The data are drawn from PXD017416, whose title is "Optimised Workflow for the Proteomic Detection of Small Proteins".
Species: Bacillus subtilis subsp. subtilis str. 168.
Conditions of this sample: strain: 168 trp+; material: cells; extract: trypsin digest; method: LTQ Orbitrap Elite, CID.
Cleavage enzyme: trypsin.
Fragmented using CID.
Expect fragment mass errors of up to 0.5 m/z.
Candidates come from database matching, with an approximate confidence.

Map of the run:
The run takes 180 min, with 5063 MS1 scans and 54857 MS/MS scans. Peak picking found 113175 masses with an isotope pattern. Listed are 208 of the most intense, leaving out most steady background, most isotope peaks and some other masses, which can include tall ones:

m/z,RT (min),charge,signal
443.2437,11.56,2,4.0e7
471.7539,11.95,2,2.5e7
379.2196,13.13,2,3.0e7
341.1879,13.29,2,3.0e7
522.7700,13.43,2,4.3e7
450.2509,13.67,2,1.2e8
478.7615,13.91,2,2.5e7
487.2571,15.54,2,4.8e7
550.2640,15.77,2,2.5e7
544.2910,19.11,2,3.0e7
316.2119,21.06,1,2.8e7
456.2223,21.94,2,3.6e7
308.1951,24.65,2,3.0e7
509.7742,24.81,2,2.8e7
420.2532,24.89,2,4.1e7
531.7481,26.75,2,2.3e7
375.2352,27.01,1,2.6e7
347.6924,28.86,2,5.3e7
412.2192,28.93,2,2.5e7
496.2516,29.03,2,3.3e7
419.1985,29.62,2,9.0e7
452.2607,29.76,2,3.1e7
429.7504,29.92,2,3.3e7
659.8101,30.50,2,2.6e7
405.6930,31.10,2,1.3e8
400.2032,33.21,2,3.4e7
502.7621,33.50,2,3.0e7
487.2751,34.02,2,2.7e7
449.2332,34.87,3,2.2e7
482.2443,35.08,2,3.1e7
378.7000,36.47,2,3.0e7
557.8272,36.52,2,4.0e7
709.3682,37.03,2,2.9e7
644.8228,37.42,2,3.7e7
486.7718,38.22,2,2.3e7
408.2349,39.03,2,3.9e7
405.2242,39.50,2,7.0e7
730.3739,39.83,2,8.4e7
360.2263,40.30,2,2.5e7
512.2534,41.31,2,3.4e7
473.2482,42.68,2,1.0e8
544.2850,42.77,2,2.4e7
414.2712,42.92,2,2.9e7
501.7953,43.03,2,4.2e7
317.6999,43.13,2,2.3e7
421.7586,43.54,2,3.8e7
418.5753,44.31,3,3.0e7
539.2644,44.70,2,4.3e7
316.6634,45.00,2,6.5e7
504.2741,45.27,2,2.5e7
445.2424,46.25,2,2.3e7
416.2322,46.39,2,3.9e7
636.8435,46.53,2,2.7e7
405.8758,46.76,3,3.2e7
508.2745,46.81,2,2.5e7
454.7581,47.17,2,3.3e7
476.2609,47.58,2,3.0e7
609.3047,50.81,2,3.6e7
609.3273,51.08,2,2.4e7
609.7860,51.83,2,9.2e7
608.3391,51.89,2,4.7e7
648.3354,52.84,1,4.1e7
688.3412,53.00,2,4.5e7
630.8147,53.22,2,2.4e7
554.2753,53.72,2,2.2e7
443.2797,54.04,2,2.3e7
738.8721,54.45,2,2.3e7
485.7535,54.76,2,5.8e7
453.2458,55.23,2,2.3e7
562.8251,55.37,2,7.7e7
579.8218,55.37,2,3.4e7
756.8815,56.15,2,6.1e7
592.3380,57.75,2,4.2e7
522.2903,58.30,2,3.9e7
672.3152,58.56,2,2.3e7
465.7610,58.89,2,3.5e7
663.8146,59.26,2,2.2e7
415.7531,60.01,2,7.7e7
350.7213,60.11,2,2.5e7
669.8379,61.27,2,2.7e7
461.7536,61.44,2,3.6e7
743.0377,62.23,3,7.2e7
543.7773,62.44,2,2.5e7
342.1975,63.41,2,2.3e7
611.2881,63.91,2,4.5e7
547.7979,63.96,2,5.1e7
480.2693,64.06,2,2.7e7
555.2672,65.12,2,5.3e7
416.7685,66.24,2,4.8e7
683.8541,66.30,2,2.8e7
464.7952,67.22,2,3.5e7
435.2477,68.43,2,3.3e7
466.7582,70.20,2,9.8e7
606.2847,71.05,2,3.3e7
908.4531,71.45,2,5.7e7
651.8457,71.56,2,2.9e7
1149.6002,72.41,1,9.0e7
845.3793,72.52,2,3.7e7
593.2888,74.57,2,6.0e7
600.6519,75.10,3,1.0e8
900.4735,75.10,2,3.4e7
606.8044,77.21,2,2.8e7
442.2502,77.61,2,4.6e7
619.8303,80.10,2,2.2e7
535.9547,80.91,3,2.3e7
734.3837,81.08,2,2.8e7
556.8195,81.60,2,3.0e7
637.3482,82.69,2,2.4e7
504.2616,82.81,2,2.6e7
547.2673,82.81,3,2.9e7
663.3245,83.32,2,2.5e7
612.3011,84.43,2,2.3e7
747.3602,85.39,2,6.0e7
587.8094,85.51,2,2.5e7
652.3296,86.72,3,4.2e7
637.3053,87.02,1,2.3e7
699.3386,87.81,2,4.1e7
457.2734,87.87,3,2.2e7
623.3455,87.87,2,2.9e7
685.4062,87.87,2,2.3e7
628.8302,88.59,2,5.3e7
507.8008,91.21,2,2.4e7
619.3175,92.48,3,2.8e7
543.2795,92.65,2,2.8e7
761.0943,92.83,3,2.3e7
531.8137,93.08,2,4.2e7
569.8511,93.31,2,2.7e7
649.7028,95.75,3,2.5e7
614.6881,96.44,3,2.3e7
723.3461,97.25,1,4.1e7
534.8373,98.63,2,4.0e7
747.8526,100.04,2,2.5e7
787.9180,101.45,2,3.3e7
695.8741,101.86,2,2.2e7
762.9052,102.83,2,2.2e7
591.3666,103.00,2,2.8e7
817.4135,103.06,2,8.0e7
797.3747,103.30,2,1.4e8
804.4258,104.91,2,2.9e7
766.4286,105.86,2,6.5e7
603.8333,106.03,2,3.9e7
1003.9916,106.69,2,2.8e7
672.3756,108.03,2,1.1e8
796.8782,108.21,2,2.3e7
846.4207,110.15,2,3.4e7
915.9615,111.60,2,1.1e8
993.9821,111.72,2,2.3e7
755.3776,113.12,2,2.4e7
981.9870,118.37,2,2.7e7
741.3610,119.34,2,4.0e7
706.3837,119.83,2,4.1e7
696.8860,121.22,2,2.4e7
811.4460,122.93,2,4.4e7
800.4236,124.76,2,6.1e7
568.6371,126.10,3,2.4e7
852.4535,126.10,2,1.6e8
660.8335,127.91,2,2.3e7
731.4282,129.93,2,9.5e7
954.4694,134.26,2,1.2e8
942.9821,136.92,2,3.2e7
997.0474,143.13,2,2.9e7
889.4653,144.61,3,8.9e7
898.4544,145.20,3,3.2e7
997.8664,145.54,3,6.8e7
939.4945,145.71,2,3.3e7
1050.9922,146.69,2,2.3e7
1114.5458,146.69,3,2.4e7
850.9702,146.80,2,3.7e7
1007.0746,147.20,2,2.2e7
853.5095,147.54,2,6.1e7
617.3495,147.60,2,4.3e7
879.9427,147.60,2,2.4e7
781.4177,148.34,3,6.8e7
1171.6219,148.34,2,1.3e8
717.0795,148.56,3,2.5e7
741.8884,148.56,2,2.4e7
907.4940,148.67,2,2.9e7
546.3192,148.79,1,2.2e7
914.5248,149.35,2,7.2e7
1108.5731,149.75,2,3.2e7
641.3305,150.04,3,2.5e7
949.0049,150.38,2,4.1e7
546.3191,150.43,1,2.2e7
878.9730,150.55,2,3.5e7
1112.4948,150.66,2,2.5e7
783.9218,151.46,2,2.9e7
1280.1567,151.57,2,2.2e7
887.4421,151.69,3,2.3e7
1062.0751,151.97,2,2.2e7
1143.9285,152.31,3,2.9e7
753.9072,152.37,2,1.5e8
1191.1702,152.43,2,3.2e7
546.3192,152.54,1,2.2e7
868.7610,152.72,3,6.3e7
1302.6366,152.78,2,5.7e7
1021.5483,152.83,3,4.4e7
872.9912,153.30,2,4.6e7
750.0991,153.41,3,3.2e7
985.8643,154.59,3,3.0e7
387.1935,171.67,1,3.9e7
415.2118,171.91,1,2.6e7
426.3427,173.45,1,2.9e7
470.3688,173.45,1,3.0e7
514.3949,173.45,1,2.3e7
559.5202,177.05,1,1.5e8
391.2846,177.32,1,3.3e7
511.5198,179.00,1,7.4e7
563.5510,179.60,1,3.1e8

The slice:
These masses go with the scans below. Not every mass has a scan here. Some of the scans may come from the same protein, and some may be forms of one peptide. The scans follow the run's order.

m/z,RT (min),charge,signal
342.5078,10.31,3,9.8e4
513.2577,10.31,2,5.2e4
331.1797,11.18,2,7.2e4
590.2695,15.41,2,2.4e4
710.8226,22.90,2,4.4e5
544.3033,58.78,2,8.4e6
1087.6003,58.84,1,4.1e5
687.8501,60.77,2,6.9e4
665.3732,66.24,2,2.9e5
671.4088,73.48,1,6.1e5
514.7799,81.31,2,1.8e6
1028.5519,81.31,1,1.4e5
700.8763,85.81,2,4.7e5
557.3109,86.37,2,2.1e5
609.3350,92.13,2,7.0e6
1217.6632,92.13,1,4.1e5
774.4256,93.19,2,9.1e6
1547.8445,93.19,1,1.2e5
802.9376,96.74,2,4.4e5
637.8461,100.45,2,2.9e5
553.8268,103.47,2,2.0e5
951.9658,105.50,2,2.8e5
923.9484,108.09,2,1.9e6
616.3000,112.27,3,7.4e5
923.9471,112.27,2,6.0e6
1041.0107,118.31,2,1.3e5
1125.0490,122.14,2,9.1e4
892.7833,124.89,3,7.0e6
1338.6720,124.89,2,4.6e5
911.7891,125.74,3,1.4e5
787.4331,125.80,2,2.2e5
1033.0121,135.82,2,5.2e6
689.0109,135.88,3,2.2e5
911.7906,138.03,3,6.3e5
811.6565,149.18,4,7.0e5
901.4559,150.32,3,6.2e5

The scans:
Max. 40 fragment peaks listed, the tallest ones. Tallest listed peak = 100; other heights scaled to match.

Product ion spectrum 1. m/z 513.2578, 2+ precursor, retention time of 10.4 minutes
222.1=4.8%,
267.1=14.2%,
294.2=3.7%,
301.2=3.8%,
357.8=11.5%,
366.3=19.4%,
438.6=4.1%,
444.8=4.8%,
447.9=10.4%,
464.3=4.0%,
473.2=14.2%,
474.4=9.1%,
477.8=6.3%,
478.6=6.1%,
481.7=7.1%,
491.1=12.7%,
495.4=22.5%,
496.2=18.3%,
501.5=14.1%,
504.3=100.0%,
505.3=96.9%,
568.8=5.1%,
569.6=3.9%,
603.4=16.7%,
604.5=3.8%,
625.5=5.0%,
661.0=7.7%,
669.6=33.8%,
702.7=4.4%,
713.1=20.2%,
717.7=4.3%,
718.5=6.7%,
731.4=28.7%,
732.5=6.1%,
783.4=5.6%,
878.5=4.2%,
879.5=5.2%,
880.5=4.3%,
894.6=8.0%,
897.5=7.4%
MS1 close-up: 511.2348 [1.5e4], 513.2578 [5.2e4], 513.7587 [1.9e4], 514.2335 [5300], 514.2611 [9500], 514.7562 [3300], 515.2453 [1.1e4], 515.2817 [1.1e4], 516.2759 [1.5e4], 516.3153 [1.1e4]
Suggested sequence: MYKENNVK
Probability correct: 90%
Source protein: Manganese-dependent inorganic pyrophosphatase (ppaC, P37487)
Fragment matches:
504.3: precursor-H2O 2+
731.4: y(6)
366.3: y(6) 2+
603.4: y(5)
267.1: a(2)
447.9: y(7) 2+
894.6: y(7)
732.5: y(6) isotope
879.5: b(7)
604.5: y(5) isotope

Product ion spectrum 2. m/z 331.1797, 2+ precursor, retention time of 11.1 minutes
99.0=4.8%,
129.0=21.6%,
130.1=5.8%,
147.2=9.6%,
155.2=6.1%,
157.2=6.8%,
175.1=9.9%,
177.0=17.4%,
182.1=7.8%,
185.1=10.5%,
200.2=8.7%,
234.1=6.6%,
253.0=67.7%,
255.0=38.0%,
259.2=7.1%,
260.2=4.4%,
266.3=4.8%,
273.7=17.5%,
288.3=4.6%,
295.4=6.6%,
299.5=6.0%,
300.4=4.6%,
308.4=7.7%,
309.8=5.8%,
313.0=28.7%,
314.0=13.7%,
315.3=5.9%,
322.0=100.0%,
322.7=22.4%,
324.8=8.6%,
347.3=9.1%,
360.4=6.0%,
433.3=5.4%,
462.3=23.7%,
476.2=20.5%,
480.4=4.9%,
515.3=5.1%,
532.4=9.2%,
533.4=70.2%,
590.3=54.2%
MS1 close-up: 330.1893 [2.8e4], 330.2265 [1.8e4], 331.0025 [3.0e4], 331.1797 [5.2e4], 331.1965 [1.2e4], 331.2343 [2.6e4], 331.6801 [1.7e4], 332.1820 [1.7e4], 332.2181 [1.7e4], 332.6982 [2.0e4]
Suggested sequence: AGADLSK
Probability correct: 99%
Source protein: Manganese-dependent inorganic pyrophosphatase (ppaC, P37487)
Fragment matches:
322.0: precursor-H2O 2+
533.4: y(5)
590.3: y(6)
462.3: y(4)
129.0: b(2)
147.2: y(1)
347.3: y(3)
200.2: b(3)
182.1: b(3)-H2O
234.1: y(2)

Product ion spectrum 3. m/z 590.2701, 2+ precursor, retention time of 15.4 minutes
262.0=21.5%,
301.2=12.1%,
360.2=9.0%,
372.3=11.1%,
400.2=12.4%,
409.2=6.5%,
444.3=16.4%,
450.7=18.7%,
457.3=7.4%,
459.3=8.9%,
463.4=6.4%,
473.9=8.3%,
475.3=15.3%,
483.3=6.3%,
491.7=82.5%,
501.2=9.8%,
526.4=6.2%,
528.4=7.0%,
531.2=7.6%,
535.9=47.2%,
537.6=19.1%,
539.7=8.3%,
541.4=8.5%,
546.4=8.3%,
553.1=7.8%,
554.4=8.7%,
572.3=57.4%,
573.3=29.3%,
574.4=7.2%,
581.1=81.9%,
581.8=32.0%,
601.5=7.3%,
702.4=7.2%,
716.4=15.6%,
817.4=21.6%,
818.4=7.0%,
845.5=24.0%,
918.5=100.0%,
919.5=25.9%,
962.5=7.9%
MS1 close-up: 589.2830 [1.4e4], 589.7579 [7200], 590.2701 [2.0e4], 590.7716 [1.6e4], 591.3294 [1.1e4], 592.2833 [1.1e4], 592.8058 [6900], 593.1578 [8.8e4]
Suggested sequence: TC[+57.0215]TDQDVAAAK
Probability correct: 99%
Source protein: Manganese-dependent inorganic pyrophosphatase (ppaC, P37487)
Fragment matches:
918.5: y(9)
581.1: precursor-H2O 2+
919.5: y(9) isotope
817.4: y(8)
262.0: b(2)
450.7: y(9)-H2O 2+
400.2: y(8)-H2O 2+
360.2: y(4)
459.3: y(5)
539.7: y(10) 2+
962.5: b(9)
702.4: y(7)
818.4: y(8) isotope
409.2: y(8) 2+

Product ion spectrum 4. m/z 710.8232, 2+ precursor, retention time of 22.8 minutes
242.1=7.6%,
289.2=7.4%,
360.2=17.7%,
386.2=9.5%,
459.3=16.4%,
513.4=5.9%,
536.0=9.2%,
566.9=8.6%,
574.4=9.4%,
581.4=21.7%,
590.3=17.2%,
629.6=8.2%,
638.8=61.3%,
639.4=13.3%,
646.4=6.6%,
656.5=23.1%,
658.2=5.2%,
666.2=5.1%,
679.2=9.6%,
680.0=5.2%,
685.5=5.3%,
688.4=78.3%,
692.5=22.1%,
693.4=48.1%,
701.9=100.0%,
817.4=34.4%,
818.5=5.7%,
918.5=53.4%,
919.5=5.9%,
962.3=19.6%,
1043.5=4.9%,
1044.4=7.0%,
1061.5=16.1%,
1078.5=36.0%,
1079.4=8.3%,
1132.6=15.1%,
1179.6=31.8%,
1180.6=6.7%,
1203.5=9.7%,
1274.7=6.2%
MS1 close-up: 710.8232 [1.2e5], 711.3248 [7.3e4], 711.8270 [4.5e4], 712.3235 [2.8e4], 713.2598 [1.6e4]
Relative to scan 3, this peptide measures about 241.11 Da heavier. The peaks in common include scan 3's y(4), y(5), y(8) and y(9). Shifted by that mass: scan 3's b(9) to 1203.5 (b(11) here).
Suggested sequence: [+57.0215]-SPTC[+57.0215]TDQDVAAAK
Probability correct: 75%
Source protein: Manganese-dependent inorganic pyrophosphatase (ppaC, P37487), if the peptide is right
Fragment matches:
701.9: precursor-H2O 2+
638.8: y(12) 2+
918.5: y(9)
1078.5: y(10)
817.4: y(8)
1179.6: y(11)
581.4: y(11)-H2O 2+
962.3: b(8)
360.2: y(4)
590.3: y(11) 2+
459.3: y(5)
1061.5: b(9)
1132.6: b(10)
1203.5: b(11)
574.4: y(6)
1079.4: y(10) isotope
242.1: b(2)
289.2: y(3)
1044.4: b(9)-NH3
1180.6: y(11) isotope
1274.7: b(12)
919.5: y(9) isotope
818.5: y(8) isotope
685.5: y(7)-NH3
1043.5: b(9)-H2O

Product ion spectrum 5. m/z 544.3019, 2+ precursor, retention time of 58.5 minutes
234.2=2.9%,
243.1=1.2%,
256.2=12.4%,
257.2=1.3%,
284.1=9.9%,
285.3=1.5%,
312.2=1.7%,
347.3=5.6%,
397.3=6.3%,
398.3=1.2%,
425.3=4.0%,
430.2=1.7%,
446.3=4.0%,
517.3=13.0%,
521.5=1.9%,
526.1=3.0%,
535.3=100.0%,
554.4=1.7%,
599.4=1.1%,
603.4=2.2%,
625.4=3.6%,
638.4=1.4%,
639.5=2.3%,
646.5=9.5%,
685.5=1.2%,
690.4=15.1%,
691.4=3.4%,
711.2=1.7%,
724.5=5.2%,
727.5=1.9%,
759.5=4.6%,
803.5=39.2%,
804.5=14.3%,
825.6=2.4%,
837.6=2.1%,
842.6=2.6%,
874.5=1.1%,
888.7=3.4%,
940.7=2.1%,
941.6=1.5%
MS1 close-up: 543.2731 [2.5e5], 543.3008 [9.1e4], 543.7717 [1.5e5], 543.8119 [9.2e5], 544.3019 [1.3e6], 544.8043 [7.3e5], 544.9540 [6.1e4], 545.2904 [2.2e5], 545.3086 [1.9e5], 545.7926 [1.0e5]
Suggested sequence: QAELEAVISK
Probability correct: 99%
Source protein: Manganese-dependent inorganic pyrophosphatase (ppaC, P37487)
Fragment matches:
535.3: precursor-H2O 2+
517.3: y(5)
646.5: y(6)
347.3: y(3)
724.5: b(7)-NH3
759.5: y(7)
425.3: b(4)-NH3
446.3: y(4)
625.4: b(6)-NH3
888.7: y(8)
234.2: y(2)
837.6: b(8)-NH3
312.2: b(3)-NH3

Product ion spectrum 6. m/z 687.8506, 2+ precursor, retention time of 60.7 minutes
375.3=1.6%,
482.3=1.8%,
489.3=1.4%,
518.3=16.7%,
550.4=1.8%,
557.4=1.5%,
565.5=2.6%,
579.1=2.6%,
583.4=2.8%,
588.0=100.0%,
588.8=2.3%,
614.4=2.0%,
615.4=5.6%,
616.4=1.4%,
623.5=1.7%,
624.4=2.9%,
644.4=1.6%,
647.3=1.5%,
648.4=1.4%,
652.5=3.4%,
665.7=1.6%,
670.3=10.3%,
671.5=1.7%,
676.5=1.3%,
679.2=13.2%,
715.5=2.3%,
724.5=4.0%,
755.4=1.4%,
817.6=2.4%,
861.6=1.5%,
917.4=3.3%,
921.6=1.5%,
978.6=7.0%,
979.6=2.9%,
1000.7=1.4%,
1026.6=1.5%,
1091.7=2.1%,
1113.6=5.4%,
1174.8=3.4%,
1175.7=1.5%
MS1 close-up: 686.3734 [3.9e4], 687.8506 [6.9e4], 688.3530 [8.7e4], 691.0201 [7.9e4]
Suggested sequence: AEPVGC[+57.0215]TATILN[+0.9840]K
Probability correct: 95%
Source protein: Manganese-dependent inorganic pyrophosphatase (ppaC, P37487)
Fragment matches:
588.0: y(11) 2+
679.2: precursor-H2O 2+
978.6: y(9)
1113.6: b(11)
652.5: y(12) 2+
1174.8: y(11)
979.6: y(9) isotope
579.1: y(11)-H2O 2+
715.5: b(7)
1175.7: y(11) isotope

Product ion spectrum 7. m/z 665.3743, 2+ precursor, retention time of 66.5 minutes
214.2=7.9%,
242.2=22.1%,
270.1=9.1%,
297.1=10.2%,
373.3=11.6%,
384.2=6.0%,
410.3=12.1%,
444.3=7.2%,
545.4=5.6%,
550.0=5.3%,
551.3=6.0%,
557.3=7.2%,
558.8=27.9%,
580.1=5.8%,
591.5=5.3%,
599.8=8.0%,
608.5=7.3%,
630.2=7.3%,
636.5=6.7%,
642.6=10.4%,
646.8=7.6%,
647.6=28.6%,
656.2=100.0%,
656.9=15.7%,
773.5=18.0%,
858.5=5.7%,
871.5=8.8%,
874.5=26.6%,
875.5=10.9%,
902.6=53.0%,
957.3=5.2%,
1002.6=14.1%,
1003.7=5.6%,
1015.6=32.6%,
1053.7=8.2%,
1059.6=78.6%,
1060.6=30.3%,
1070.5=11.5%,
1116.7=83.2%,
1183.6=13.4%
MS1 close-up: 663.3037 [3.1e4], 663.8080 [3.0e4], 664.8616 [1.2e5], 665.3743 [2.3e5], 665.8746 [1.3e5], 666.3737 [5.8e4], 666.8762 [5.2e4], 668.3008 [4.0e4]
Suggested sequence: NVTLENNTALLK
Probability correct: 99%
Source protein: Manganese-dependent inorganic pyrophosphatase (ppaC, P37487)
Fragment matches:
656.2: precursor-H2O 2+
1116.7: y(10)
902.6: y(8)
1015.6: y(9)
558.8: y(10) 2+
242.2: y(2)-H2O
773.5: y(7)
1183.6: b(11)
410.3: b(4)-H2O
373.3: y(3)
1070.5: b(10)
297.1: b(3)-H2O
214.2: b(2)
608.5: y(11) 2+
557.3: b(5)
444.3: y(4)
858.5: a(8)
545.4: y(5)
550.0: y(10)-H2O 2+

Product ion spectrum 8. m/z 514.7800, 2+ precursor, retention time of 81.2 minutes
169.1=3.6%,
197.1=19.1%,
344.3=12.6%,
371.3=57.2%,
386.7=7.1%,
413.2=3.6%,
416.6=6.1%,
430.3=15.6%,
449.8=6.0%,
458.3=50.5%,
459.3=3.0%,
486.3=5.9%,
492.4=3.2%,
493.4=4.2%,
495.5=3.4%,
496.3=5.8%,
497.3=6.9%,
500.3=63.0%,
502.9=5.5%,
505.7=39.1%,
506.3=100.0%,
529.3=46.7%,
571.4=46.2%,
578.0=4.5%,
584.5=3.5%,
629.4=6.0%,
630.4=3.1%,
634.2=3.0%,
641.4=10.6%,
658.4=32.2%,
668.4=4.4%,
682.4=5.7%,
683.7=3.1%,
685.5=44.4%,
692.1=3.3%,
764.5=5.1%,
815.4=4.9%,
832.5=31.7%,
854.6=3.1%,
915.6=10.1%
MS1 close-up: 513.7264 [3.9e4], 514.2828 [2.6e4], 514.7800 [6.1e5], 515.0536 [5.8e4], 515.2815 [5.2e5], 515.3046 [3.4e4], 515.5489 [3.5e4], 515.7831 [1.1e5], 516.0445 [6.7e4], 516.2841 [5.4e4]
Suggested sequence: [+26.0157]-LGFNAEPVR
Probability correct: 90%
Source protein: Manganese-dependent inorganic pyrophosphatase (ppaC, P37487)
Fragment matches:
500.3: y(4)
371.3: y(3)
458.3: b(4)
529.3: b(5)
571.4: y(5)
685.5: y(6)
505.7: precursor-H2O 2+
658.4: b(6)
832.5: y(7)
197.1: b(2)
430.3: a(4)
344.3: b(3)
641.4: b(6)-NH3
815.4: y(7)-NH3
668.4: y(6)-NH3
459.3: b(4) isotope

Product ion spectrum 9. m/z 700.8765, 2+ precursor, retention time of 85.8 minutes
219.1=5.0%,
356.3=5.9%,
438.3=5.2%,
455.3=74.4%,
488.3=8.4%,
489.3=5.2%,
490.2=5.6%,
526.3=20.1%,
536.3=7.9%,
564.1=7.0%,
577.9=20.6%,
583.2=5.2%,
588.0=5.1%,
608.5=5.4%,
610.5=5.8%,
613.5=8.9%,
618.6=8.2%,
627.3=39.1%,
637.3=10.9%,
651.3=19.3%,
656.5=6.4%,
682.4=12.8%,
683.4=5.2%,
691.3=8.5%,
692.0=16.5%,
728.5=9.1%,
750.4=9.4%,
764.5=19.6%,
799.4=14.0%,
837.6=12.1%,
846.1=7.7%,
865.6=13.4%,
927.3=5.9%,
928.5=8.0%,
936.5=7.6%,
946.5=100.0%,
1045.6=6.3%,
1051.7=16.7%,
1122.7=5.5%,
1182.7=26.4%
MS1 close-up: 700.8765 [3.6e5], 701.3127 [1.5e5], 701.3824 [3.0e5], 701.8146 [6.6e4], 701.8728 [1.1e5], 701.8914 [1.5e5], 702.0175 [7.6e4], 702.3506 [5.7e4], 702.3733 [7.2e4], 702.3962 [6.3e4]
Suggested sequence: KQVVPVLTDAMAE
Probability correct: 99%
Source protein: Manganese-dependent inorganic pyrophosphatase (ppaC, P37487)
Fragment matches:
946.5: y(9)
455.3: b(4)
627.3: b(12) 2+
1182.7: b(11)
526.3: b(10) 2+
764.5: b(7)
651.3: b(6)
1051.7: b(10)
692.0: precursor-H2O 2+
865.6: b(8)
837.6: a(8)
637.3: y(6)
750.4: y(7)
928.5: y(9)-H2O
536.3: y(5)
1045.6: y(10)
356.3: b(3)
438.3: b(4)-NH3
219.1: y(2)

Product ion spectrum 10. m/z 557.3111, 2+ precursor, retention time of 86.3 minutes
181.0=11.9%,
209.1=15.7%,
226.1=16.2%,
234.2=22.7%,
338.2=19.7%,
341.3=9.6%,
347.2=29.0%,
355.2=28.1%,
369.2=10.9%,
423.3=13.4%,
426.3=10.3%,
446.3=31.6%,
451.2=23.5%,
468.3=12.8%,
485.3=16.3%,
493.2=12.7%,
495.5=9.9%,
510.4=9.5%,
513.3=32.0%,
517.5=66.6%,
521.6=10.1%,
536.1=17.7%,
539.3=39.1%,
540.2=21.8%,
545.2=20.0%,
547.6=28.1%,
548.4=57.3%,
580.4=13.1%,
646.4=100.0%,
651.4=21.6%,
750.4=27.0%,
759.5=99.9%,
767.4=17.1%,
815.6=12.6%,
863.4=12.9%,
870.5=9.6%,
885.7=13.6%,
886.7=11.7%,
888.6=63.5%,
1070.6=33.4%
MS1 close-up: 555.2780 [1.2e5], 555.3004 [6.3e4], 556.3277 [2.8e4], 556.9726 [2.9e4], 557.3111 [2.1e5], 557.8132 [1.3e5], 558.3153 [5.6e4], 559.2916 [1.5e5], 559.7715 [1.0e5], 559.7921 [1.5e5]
Suggested sequence: unknown

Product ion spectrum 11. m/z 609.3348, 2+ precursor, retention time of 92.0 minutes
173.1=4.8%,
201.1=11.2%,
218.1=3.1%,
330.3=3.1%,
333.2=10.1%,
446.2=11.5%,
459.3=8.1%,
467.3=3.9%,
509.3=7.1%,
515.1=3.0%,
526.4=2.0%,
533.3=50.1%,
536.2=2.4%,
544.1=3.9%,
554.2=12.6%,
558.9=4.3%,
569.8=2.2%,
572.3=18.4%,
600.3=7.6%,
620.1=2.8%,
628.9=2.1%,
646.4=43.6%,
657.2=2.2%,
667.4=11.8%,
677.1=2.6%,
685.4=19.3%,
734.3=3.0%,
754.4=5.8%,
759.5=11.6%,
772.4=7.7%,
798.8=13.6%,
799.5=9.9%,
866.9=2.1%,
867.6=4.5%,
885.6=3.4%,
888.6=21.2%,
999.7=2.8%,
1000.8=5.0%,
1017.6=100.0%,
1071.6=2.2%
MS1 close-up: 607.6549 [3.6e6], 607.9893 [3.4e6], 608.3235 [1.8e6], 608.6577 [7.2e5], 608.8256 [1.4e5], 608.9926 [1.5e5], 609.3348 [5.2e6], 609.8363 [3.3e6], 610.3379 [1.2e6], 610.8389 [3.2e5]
Suggested sequence: TVEELISLDAK
Probability correct: 99%
Source protein: Manganese-dependent inorganic pyrophosphatase (ppaC, P37487)
Fragment matches:
1017.6: y(9)
533.3: y(5)
646.4: y(6)
888.6: y(8)
685.4: b(6)
572.3: b(5)
554.2: b(5)-H2O
667.4: b(6)-H2O
759.5: y(7)
446.2: y(4)
201.1: b(2)
333.2: y(3)
459.3: b(4)
772.4: b(7)
600.3: precursor-H2O 2+
509.3: y(9) 2+
754.4: b(7)-H2O
173.1: a(2)
867.6: b(8)-H2O
558.9: y(10) 2+
885.6: b(8)
330.3: b(3)
218.1: y(2)
999.7: y(9)-H2O
1071.6: b(10)

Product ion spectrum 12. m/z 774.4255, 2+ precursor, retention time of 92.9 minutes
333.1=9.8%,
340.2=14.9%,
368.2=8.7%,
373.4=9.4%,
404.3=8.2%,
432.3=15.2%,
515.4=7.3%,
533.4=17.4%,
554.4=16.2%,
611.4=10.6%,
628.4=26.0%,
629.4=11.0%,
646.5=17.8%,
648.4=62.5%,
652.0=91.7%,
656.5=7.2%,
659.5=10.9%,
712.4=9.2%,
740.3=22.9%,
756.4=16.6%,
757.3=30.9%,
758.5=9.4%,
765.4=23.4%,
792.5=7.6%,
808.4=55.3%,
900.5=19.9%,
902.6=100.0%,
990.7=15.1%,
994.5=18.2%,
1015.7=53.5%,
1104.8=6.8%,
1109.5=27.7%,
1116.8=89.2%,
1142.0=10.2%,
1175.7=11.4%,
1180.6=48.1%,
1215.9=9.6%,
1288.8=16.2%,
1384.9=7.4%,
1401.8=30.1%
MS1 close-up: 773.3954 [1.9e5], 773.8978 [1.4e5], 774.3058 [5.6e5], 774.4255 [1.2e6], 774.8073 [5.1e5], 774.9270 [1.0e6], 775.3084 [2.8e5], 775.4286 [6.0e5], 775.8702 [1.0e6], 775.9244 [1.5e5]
Compared with scan 7, this peptide measures about 218.10 Da heavier. Recurring here: scan 7's y(3), y(8), y(9) and y(10). Moved by the same mass: that scan's b(2) to 432.3 (b(4) here), b(10) to 1288.8 (b(12) here), b(11) to 1401.8 (b(13) here).
Suggested sequence: AFNVTLENNTALLK
Probability correct: 99%
Source protein: Manganese-dependent inorganic pyrophosphatase (ppaC, P37487)
Fragment matches:
902.6: y(8)
1116.8: y(10)
1015.7: y(9)
1401.8: b(13)
628.4: b(6)-H2O
765.4: precursor-H2O 2+
646.5: b(6)
533.4: b(5)
1288.8: b(12)
432.3: b(4)
1175.7: b(11)
659.5: y(6)
333.1: b(3)
1215.9: y(11)
373.4: y(3)
404.3: a(4)
1384.9: b(13)-NH3
515.4: b(5)-H2O
656.5: y(12)-H2O 2+
1104.8: b(10)

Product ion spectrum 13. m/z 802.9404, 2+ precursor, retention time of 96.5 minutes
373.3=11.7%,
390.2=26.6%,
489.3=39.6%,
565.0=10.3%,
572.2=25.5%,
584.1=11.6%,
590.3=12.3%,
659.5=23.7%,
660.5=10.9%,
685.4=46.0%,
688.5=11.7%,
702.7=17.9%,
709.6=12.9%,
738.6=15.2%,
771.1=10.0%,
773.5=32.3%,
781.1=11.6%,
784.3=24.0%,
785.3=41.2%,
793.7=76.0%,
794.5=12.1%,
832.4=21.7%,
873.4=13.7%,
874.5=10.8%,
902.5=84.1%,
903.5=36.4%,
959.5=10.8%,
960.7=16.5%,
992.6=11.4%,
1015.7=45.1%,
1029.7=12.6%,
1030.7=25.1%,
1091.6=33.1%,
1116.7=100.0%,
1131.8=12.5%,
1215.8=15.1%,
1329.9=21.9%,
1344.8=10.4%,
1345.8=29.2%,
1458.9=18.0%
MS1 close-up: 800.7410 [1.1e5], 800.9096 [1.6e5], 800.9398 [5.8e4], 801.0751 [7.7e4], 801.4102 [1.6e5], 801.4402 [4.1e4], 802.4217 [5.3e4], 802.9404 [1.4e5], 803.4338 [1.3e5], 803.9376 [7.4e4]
Relative to scan 12, this peptide measures about 57.03 Da heavier. The peaks in common include that scan's y(6), y(8), y(9), y(10) and y(11). Shifted by that mass: that scan's b(3) to 390.2, b(4) to 489.3, b(5) to 590.3, b(12) to 1345.8, b(13) to 1458.9.
Suggested sequence: [+57.0215]-AFNVTLENNTALLK
Probability correct: 85%
Source protein: Manganese-dependent inorganic pyrophosphatase (ppaC, P37487)
Fragment matches:
1116.7: y(10)
902.5: y(8)
793.7: precursor-H2O 2+
685.4: b(6)-H2O
1015.7: y(9)
489.3: b(4)
903.5: y(8) isotope
773.5: y(7)
1345.8: b(12)
390.2: b(3)
572.2: b(5)-H2O
659.5: y(6)
1329.9: y(12)
832.4: b(7)
1458.9: b(13)
1215.8: y(11)
590.3: b(5)
373.3: b(3)-NH3 or y(3)
660.5: y(6) isotope

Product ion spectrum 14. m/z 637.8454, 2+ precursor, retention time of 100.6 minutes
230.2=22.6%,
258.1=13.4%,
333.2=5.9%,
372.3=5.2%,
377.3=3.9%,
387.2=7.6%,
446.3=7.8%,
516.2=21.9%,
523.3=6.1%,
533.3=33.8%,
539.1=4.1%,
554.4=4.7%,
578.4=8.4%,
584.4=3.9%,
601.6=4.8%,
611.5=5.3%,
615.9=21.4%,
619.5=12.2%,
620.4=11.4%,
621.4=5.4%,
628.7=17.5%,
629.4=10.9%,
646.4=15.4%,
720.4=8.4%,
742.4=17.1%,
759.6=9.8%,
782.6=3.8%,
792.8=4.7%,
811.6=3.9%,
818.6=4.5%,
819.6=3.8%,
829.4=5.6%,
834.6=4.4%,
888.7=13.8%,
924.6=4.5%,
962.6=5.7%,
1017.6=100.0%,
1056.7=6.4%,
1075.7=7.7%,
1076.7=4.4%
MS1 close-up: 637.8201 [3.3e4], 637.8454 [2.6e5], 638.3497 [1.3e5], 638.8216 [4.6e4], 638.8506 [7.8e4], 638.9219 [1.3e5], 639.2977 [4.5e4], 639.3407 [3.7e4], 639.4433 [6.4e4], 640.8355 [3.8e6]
Relative to scan 11, the neutral mass is about 57.02 Da heavier. Shared peaks include that scan's y(3), y(4), y(5), y(6), y(7), y(8) and y(9). Shifted by that mass: scan 11's b(2) to 258.1, b(3) to 387.2, b(4) to 516.2, b(6) to 742.4, b(7) to 829.4.
Suggested sequence: [+57.0215]-TVEELISLDAK
Probability correct: 65%
Source protein: Manganese-dependent inorganic pyrophosphatase (ppaC, P37487), if the peptide is right
Fragment matches:
1017.6: y(9)
533.3: y(5)
230.2: a(2)
516.2: b(4)
628.7: precursor-H2O 2+
742.4: b(6)
646.4: y(6)
888.7: y(8)
258.1: b(2)
759.6: y(7)
446.3: y(4)
387.2: b(3)
333.2: y(3)
829.4: b(7)
924.6: b(8)-H2O

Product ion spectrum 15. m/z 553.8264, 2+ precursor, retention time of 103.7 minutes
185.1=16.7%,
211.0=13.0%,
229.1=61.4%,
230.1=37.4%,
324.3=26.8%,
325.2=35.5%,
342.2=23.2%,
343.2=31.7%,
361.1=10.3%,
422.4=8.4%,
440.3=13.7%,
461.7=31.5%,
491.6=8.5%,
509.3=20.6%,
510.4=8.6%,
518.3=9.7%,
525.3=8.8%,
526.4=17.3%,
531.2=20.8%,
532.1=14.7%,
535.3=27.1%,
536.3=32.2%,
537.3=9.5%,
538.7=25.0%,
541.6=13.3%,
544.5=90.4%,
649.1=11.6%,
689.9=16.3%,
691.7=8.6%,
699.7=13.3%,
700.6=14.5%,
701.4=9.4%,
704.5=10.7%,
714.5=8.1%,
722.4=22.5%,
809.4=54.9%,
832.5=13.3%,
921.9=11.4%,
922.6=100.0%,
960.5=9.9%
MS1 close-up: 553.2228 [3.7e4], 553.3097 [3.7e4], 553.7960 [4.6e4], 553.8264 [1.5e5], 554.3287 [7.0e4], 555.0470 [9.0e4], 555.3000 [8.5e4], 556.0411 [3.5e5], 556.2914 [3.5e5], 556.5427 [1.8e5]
Suggested sequence: AIISDSLLFK
Probability correct: 99%
Source protein: Manganese-dependent inorganic pyrophosphatase (ppaC, P37487)
Fragment matches:
922.6: y(8)
544.5: precursor-H2O 2+
809.4: y(7)
461.7: y(8) 2+
722.4: y(6)
185.1: b(2)
700.6: b(7)
960.5: b(9)
518.3: y(9) 2+

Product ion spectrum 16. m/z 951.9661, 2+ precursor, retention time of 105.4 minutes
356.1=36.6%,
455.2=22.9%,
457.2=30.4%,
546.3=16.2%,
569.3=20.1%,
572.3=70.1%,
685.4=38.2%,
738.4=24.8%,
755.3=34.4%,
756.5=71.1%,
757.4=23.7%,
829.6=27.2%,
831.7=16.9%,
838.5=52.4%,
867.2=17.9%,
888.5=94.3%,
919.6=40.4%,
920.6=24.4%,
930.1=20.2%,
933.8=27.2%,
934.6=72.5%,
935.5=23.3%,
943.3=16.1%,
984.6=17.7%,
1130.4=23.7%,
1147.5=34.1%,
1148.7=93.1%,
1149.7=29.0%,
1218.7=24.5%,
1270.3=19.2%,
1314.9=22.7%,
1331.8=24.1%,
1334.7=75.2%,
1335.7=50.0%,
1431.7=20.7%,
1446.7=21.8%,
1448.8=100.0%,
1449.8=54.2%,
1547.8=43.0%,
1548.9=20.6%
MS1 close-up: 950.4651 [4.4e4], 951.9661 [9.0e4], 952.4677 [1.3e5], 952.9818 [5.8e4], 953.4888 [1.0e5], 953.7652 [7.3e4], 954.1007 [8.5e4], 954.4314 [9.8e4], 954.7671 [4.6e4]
Suggested sequence: [+57.0215]-LGQVNGETQYALDYFK
Probability correct: 75%
Source protein: Manganese-dependent inorganic pyrophosphatase (ppaC, P37487), if the peptide is right
Fragment matches:
1448.8: y(12)
1148.7: y(9)
1334.7: y(11)
756.5: y(6)
572.3: y(4)
1449.8: y(12) isotope
838.5: y(14) 2+ or b(8)-H2O
1335.7: y(11) isotope
1547.8: y(13)
919.6: y(7)
685.4: y(5)
356.1: b(3)
755.3: b(7)
1147.5: b(10)
457.2: y(3)
1149.7: y(9) isotope
829.6: y(14)-H2O 2+
738.4: b(7)-NH3 or y(6)-H2O
1218.7: b(11)
920.6: y(7) isotope
1331.8: b(12)
757.4: y(6) isotope
455.2: b(4)
1446.7: b(13)
1431.7: y(12)-NH3
1548.9: y(13) isotope
569.3: b(5)
867.2: y(15) 2+
984.6: b(9)
943.3: precursor-H2O 2+

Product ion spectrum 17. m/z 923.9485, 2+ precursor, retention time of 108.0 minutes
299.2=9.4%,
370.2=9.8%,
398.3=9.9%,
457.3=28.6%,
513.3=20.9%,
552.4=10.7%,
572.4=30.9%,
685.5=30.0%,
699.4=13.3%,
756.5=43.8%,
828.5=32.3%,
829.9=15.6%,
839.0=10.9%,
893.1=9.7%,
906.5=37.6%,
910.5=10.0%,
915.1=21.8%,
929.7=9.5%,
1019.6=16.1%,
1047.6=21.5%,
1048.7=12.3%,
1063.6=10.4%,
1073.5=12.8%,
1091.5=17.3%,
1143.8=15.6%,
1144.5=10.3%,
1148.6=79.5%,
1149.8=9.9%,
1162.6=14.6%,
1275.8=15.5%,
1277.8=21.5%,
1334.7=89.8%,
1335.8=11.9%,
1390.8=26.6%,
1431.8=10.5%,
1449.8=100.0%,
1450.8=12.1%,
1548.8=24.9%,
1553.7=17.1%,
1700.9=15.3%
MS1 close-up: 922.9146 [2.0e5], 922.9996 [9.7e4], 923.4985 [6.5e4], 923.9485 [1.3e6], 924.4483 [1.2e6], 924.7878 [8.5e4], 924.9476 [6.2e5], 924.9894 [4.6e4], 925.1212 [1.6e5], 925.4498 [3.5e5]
Suggested sequence: LGQVN[+0.9840]GETQYALDYFK
Probability correct: 99%
Source protein: Manganese-dependent inorganic pyrophosphatase (ppaC, P37487)
Fragment matches:
1449.8: y(12)
1334.7: y(11)
1148.6: y(9)
756.5: y(6)
572.4: y(4)
685.5: y(5)
457.3: y(3)
1390.8: b(13)
1548.8: y(13)
915.1: precursor-H2O 2+
1047.6: y(8)
1277.8: y(10)
513.3: b(5)
1091.5: b(10)
1553.7: b(14)
1275.8: b(12)
1700.9: b(15)
1162.6: b(11)
699.4: b(7)
1073.5: b(10)-H2O
1048.7: y(8) isotope
1450.8: y(12) isotope
1335.8: y(11) isotope
839.0: y(14) 2+
552.4: b(6)-H2O
1431.8: y(12)-H2O
1063.6: a(10)
910.5: b(9)-H2O
398.3: b(4)
1149.8: y(9) isotope
299.2: b(3)

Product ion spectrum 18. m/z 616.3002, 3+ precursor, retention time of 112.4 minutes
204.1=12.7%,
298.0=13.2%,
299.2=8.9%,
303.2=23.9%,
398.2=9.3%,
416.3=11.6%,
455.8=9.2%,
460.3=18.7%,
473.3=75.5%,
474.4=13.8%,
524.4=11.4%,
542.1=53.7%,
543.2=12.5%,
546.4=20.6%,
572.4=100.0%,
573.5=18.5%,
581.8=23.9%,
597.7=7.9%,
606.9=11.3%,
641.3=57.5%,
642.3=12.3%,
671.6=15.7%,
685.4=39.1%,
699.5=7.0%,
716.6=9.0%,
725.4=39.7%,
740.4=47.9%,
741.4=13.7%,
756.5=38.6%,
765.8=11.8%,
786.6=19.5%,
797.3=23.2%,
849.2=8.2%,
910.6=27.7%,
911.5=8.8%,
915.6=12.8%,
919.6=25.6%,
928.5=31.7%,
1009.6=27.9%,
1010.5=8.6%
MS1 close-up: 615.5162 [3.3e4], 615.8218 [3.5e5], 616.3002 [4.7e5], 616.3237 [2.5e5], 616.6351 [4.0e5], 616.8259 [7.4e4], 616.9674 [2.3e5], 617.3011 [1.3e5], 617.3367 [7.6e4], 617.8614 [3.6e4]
Same neutral mass as scan 17, at another charge, but 4 min later. The peaks in common include that scan's b(7), y(4), y(5) and y(6).
Suggested sequence: LGQVN[+0.9840]GETQYALDYFK
Probability correct: 90%
Source protein: Manganese-dependent inorganic pyrophosphatase (ppaC, P37487)
Fragment matches:
572.4: y(4)
725.4: y(12) 2+
685.4: y(5)
756.5: y(6)
928.5: b(9)
919.6: y(7)
581.8: b(11) 2+
546.4: b(10) 2+
460.3: y(7) 2+
573.5: y(4) isotope
524.4: y(8) 2+
455.8: b(9)-H2O 2+
716.6: y(12)-H2O 2+
699.5: b(7)

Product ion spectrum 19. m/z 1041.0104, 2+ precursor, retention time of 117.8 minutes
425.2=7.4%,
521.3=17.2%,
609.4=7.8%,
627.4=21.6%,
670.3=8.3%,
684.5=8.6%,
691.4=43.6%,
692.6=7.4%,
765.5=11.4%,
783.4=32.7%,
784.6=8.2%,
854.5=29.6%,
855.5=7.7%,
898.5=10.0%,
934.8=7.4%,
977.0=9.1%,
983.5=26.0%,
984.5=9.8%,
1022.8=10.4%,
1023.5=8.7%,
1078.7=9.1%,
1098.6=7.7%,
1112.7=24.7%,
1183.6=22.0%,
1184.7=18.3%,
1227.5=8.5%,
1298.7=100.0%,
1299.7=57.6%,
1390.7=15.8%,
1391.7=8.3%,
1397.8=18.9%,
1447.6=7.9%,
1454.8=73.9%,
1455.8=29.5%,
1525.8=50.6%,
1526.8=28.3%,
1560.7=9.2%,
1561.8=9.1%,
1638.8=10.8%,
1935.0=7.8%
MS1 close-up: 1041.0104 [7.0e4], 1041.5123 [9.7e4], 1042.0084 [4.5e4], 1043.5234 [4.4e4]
Suggested sequence: ELAEIAGVDAEEYGLNM[+15.9949]LK
Probability correct: 99%
Source protein: Manganese-dependent inorganic pyrophosphatase (ppaC, P37487)
Fragment matches:
1298.7: y(11)
1454.8: y(13)
1299.7: y(11) isotope
1525.8: y(14)
691.4: y(6)
783.4: b(8)
854.5: y(7)
1455.8: y(13) isotope
1526.8: y(14) isotope
983.5: y(8)
1112.7: y(9)
1183.6: y(10)
627.4: b(6)
1397.8: y(12)
1184.7: y(10) isotope
521.3: y(4)
1390.7: b(13)
765.5: b(8)-H2O
1638.8: y(15)
898.5: b(9)
984.5: y(8) isotope
1560.7: b(15)
1561.8: b(15) isotope
684.5: b(7)
1227.5: b(12)
1391.7: b(13) isotope
784.6: b(8) isotope
1447.6: b(14)
609.4: b(6)-H2O
1098.6: b(11)
855.5: y(7) isotope
425.2: b(4)-H2O
692.6: y(6) isotope

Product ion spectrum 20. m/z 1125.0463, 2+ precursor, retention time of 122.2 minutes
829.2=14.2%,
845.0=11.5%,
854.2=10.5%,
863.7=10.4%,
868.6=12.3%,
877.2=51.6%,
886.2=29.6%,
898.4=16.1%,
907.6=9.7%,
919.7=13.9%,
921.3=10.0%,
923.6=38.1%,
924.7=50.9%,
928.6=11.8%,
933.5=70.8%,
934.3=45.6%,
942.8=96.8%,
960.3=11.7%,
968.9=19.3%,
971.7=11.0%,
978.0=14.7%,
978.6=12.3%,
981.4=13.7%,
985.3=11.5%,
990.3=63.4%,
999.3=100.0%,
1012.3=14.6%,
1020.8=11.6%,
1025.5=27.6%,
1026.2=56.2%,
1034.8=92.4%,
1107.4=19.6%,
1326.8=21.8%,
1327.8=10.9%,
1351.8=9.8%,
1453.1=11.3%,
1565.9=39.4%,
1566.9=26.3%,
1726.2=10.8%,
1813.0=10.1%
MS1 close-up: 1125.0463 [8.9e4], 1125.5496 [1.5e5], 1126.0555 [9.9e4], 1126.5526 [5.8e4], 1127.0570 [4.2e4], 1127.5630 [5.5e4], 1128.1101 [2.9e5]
Suggested sequence: ILIFGHQNPDTDTIC[+57.0215]SAIAY
Probability correct: 99%
Source protein: Manganese-dependent inorganic pyrophosphatase (ppaC, P37487)
Fragment matches:
999.3: b(18) 2+
942.8: b(17) 2+
1034.8: b(19) 2+
1565.9: b(14)
923.6: b(8)
1566.9: b(14) isotope
1326.8: y(12)
898.4: y(8)
1012.3: y(18) 2+
1020.8: b(9)
1327.8: y(12) isotope
863.7: b(15) 2+
1813.0: b(16)
1351.8: b(12)

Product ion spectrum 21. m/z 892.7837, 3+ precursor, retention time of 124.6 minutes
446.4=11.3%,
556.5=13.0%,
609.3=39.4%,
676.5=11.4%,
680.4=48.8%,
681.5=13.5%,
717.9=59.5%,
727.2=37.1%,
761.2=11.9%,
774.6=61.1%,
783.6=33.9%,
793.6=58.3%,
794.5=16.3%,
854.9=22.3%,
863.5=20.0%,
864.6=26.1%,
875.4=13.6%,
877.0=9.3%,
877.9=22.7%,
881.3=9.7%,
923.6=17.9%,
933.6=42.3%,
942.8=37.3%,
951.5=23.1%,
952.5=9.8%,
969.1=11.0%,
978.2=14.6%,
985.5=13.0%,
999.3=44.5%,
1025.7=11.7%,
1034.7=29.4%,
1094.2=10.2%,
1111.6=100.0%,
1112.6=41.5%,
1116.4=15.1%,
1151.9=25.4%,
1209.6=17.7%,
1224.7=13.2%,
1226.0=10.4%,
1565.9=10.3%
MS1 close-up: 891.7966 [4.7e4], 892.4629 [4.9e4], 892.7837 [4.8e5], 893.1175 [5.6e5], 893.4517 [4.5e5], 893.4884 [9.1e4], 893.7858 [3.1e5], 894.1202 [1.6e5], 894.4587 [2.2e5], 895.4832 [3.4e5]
Relative to scan 20, the neutral mass is about 427.25 Da heavier. Recurring here: that scan's b(8), b(14), b(15) 2+, b(17) 2+, b(18) 2+ and b(19) 2+. Shifted by that mass, divided by the ion's charge: that scan's y(18) 2+ to 1226.0 (y(22) 2+ here).
Suggested sequence: ILIFGHQNPDTDTIC[+57.0215]SAIAYADLK
Probability correct: 99%
Source protein: Manganese-dependent inorganic pyrophosphatase (ppaC, P37487)
Fragment matches:
1111.6: y(10)
774.6: b(14)-H2O 2+
717.9: b(13)-H2O 2+
793.6: y(7)
680.4: y(6)
999.3: b(18) 2+
1112.6: y(10) isotope
609.3: y(5)
942.8: b(17) 2+
727.2: b(13) 2+
783.6: b(14) 2+
1034.7: b(19) 2+
864.6: y(8)
1151.9: b(21) 2+
951.5: y(9)
877.9: y(16) 2+
863.5: b(15) 2+
923.6: b(8)
1209.6: b(22) 2+
794.5: y(7) isotope
1116.4: b(20) 2+
1224.7: y(11)
556.5: y(10) 2+
1025.7: b(19)-H2O 2+
676.5: b(12) 2+
446.4: y(4)
1226.0: y(22) 2+
1565.9: b(14)
952.5: y(9) isotope

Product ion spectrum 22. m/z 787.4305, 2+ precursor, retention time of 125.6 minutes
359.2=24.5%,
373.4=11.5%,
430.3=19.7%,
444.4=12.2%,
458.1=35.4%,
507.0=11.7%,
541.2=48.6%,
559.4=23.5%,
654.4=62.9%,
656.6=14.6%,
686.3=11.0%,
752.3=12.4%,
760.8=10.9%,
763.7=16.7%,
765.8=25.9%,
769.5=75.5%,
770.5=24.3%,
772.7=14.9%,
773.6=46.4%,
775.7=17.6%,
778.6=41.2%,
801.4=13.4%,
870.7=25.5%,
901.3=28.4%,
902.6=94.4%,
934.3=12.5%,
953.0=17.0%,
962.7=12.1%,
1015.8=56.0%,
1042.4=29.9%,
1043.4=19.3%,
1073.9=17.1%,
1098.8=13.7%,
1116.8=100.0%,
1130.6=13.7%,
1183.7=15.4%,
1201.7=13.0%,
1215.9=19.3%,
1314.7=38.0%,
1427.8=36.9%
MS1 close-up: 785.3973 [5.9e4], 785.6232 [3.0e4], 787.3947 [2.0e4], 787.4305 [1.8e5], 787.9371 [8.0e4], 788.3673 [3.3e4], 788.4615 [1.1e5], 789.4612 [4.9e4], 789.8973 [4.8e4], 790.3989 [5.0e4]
Against scan 12, the neutral mass is about 26.01 Da heavier. Recurring here: scan 12's y(3), y(8), y(9), y(10) and y(11). Moved by the same mass: scan 12's b(3) to 359.2, b(4) to 458.1, b(5) to 559.4, b(10) to 1130.6, b(11) to 1201.7.
Suggested sequence: [+26.0157]-AFNVTLENNTALLK
Probability correct: 90%
Source protein: Manganese-dependent inorganic pyrophosphatase (ppaC, P37487)
Fragment matches:
1116.8: y(10)
902.6: y(8)
654.4: b(6)-H2O
1015.8: y(9)
541.2: b(5)-H2O
773.6: y(7)
778.6: precursor-H2O 2+
1314.7: b(12)
1427.8: b(13)
458.1: b(4)
359.2: b(3)
559.4: b(5)
430.3: a(4)
1215.9: y(11)
1183.7: b(11)-H2O
656.6: y(12)-H2O 2+
1098.8: y(10)-H2O
1130.6: b(10)
801.4: b(7)
1201.7: b(11)
444.4: y(4)
373.4: y(3)

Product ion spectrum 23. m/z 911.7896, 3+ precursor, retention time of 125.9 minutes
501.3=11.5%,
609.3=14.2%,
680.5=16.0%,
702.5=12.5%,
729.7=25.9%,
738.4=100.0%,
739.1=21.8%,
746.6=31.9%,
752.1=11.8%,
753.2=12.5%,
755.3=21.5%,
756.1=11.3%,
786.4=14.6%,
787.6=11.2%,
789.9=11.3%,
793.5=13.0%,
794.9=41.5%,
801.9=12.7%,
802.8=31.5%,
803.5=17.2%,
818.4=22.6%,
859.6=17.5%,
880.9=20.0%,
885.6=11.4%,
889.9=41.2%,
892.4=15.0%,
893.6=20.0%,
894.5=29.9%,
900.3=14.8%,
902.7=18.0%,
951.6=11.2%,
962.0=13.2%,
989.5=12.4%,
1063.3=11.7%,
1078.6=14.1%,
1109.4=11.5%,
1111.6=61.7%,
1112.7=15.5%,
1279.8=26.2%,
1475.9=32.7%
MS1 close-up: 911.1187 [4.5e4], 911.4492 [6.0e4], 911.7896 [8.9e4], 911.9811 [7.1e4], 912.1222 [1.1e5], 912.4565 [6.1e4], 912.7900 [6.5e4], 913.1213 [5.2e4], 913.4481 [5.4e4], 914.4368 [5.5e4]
Suggested sequence: [+57.0215]-ILIFGHQNPDTDTIC[+57.0215]SAIAYADLK
Probability correct: 35%
Source protein: Manganese-dependent inorganic pyrophosphatase (ppaC, P37487), if the peptide is right
Fragment matches:
738.4: b(6)
1111.6: y(10)
746.6: b(13)-H2O 2+
755.3: b(13) 2+
680.5: y(6)
1112.7: y(10) isotope
892.4: b(15) 2+
609.3: y(5)
962.0: b(17)-H2O 2+
793.5: y(7)
989.5: y(18)-H2O 2+
1063.3: b(19) 2+
951.6: y(9)

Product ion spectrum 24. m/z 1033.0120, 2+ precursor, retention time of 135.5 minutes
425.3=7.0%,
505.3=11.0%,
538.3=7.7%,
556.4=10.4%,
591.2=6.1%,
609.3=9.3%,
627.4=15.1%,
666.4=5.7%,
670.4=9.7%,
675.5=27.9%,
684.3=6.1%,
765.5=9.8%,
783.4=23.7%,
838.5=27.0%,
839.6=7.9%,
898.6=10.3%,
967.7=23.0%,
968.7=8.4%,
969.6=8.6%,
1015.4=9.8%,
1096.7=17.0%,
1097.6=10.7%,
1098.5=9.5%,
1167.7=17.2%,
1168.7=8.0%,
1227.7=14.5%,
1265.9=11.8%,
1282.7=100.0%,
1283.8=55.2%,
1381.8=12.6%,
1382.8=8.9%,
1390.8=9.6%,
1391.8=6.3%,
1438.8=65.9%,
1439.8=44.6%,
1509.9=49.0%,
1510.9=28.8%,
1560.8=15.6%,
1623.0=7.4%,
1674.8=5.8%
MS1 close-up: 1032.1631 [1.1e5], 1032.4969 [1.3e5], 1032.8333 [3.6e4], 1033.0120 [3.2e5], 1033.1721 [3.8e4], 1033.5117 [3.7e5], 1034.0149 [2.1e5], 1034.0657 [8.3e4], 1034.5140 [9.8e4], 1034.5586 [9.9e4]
Relative to scan 19, this peptide measures about 16.00 Da lighter. Shared peaks include that scan's b(6), b(7), b(8), b(9), b(12), b(13) and b(15). Shifted by that mass: scan 19's y(4) to 505.3, y(6) to 675.5, y(7) to 838.5, y(8) to 967.7, y(9) to 1096.7.
Suggested sequence: ELAEIAGVDAEEYGLNMLK
Probability correct: 99%
Source protein: Manganese-dependent inorganic pyrophosphatase (ppaC, P37487)
Fragment matches:
1282.7: y(11)
1438.8: y(13)
1283.8: y(11) isotope
1509.9: y(14)
1439.8: y(13) isotope
1510.9: y(14) isotope
675.5: y(6)
838.5: y(7)
783.4: b(8)
967.7: y(8)
1167.7: y(10)
1096.7: y(9)
1560.8: b(15)
627.4: b(6)
1227.7: b(12)
1381.8: y(12)
505.3: y(4)
1097.6: y(9) isotope
556.4: b(5)
898.6: b(9)
765.5: b(8)-H2O
1390.8: b(13)
609.3: b(6)-H2O
1382.8: y(12) isotope
969.6: b(10)
1168.7: y(10) isotope
839.6: y(7) isotope
538.3: b(5)-H2O
1623.0: y(15)
425.3: b(4)-H2O
1391.8: b(13) isotope
684.3: b(7)
1674.8: b(16)
666.4: b(7)-H2O

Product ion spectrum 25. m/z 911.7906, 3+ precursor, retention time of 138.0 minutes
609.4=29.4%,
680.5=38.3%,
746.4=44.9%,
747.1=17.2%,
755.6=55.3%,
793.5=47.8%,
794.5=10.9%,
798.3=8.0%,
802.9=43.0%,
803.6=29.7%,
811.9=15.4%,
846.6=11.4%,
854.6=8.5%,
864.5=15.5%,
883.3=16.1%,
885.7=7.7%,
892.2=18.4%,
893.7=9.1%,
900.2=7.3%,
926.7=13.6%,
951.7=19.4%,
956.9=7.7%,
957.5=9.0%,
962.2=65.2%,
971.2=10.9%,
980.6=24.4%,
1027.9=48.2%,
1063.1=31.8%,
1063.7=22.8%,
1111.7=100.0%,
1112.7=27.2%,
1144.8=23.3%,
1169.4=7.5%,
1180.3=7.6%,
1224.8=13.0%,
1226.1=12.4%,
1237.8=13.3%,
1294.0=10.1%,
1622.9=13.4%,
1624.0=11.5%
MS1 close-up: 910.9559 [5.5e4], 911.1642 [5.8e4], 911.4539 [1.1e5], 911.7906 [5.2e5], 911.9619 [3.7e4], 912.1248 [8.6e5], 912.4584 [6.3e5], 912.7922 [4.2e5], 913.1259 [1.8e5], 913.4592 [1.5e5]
Suggested sequence: [+57.0215]-ILIFGHQNPDTDTIC[+57.0215]SAIAYADLK
Probability correct: 35%
Also possible: ILIFGH[+57.0215]QNPDTDTIC[+57.0215]SAIAYADLK (15%)
Source protein: Manganese-dependent inorganic pyrophosphatase (ppaC, P37487), if the peptide is right
Fragment matches (top candidate):
1111.7: y(10)
962.2: b(17)-H2O 2+
755.6: b(13) 2+
1027.9: b(18) 2+
793.5: y(7)
746.4: b(13)-H2O 2+
802.9: b(14)-H2O 2+
680.5: y(6)
1063.1: b(19) 2+
609.4: y(5)
1112.7: y(10) isotope
980.6: b(8)
1144.8: b(20) 2+
951.7: y(9)
892.2: b(15) 2+
864.5: y(8)
926.7: b(16)-H2O 2+
1622.9: b(14)
1237.8: b(22) 2+
1224.8: y(11)
1226.1: y(22) 2+
1624.0: b(14) isotope
846.6: y(8)-H2O
971.2: b(17) 2+
794.5: y(7) isotope
1180.3: b(21) 2+
1169.4: y(21) 2+

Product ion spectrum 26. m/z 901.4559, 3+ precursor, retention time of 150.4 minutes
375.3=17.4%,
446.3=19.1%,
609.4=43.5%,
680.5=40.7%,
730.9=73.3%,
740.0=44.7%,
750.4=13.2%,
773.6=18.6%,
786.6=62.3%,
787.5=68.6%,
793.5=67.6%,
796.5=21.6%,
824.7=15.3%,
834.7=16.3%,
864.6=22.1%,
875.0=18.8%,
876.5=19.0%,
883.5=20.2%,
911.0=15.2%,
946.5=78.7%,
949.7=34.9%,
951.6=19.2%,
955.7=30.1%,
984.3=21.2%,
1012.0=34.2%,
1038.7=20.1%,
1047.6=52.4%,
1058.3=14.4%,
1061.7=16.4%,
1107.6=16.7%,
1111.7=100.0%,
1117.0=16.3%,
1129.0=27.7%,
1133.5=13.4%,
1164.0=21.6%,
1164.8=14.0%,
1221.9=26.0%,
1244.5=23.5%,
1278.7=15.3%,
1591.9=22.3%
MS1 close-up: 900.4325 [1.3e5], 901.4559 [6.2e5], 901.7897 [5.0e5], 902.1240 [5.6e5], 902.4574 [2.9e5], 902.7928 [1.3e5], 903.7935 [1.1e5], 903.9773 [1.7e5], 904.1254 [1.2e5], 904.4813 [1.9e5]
Suggested sequence: [+26.0157]-ILIFGHQNPDTDTIC[+57.0215]SAIAYADLK
Probability correct: 45%
Source protein: Manganese-dependent inorganic pyrophosphatase (ppaC, P37487), if the peptide is right
Fragment matches:
1111.7: y(10)
946.5: b(17)-H2O 2+
730.9: y(20) 3+ or b(13)-H2O 2+
787.5: b(14)-H2O 2+
793.5: y(7)
1047.6: b(19) 2+
740.0: b(13) 2+
609.4: y(5)
680.5: y(6)
949.7: b(8)
1012.0: b(18) 2+
955.7: b(17) 2+
1129.0: b(20) 2+
1591.9: b(14)
864.6: y(8)
796.5: b(14) 2+
1038.7: b(19)-H2O 2+
951.6: y(9)
446.3: y(4)
876.5: b(15) 2+
375.3: y(3)
1278.7: b(23) 2+
911.0: b(16)-H2O 2+
1058.3: y(19)-H2O 2+

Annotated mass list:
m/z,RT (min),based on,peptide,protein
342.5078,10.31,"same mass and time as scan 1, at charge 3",MYKENNVK,ppaC
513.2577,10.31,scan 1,MYKENNVK,ppaC
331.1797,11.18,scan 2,AGADLSK,ppaC
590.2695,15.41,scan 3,TC[+57.0215]TDQDVAAAK,ppaC
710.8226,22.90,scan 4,[+57.0215]-SPTC[+57.0215]TDQDVAAAK (uncertain),"ppaC, if the peptide is right"
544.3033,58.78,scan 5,QAELEAVISK,ppaC
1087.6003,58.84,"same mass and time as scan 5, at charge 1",QAELEAVISK,ppaC
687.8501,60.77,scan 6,AEPVGC[+57.0215]TATILN[+0.9840]K,ppaC
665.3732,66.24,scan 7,NVTLENNTALLK,ppaC
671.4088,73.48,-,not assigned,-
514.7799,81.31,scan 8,[+26.0157]-LGFNAEPVR,ppaC
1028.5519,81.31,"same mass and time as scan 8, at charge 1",[+26.0157]-LGFNAEPVR,ppaC
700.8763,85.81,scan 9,KQVVPVLTDAMAE,ppaC
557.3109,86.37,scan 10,not assigned,-
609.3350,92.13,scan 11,TVEELISLDAK,ppaC
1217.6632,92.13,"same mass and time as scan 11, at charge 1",TVEELISLDAK,ppaC
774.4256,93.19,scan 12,AFNVTLENNTALLK,ppaC
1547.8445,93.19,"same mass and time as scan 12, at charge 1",AFNVTLENNTALLK,ppaC
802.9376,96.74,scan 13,[+57.0215]-AFNVTLENNTALLK,ppaC
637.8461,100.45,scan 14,[+57.0215]-TVEELISLDAK (uncertain),"ppaC, if the peptide is right"
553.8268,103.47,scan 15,AIISDSLLFK,ppaC
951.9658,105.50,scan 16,[+57.0215]-LGQVNGETQYALDYFK (uncertain),"ppaC, if the peptide is right"
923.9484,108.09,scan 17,LGQVN[+0.9840]GETQYALDYFK,ppaC
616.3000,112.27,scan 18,LGQVN[+0.9840]GETQYALDYFK,ppaC
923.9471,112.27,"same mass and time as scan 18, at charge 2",LGQVN[+0.9840]GETQYALDYFK,ppaC
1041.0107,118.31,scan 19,ELAEIAGVDAEEYGLNM[+15.9949]LK,ppaC
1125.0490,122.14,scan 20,ILIFGHQNPDTDTIC[+57.0215]SAIAY,ppaC
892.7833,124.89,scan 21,ILIFGHQNPDTDTIC[+57.0215]SAIAYADLK,ppaC
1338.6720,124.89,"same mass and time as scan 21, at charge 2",ILIFGHQNPDTDTIC[+57.0215]SAIAYADLK,ppaC
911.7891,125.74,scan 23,[+57.0215]-ILIFGHQNPDTDTIC[+57.0215]SAIAYADLK (only a guess),"ppaC, if the peptide is right"
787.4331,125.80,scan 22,[+26.0157]-AFNVTLENNTALLK,ppaC
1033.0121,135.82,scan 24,ELAEIAGVDAEEYGLNMLK,ppaC
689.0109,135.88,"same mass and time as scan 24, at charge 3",ELAEIAGVDAEEYGLNMLK,ppaC
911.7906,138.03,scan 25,[+57.0215]-ILIFGHQNPDTDTIC[+57.0215]SAIAYADLK (only a guess),"ppaC, if the peptide is right"
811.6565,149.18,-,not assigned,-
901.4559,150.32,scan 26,[+26.0157]-ILIFGHQNPDTDTIC[+57.0215]SAIAYADLK (only a guess),"ppaC, if the peptide is right"

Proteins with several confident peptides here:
- Scans 1, 2, 3, 5, 6, 7, 8, 9, 11, 12, 13, 15, 17, 18, 19, 20, 21, 22 and 24: 15 peptides of Manganese-dependent inorganic pyrophosphatase (ppaC, P37487). These scans cover residues 4-27, 30-54, 113-133, 145-154, 157-193, 195-205, 231-240, 277-290 and 297-309 of its 309 residues. Scans 4, 14, 16, 23, 25 and 26 may belong here too.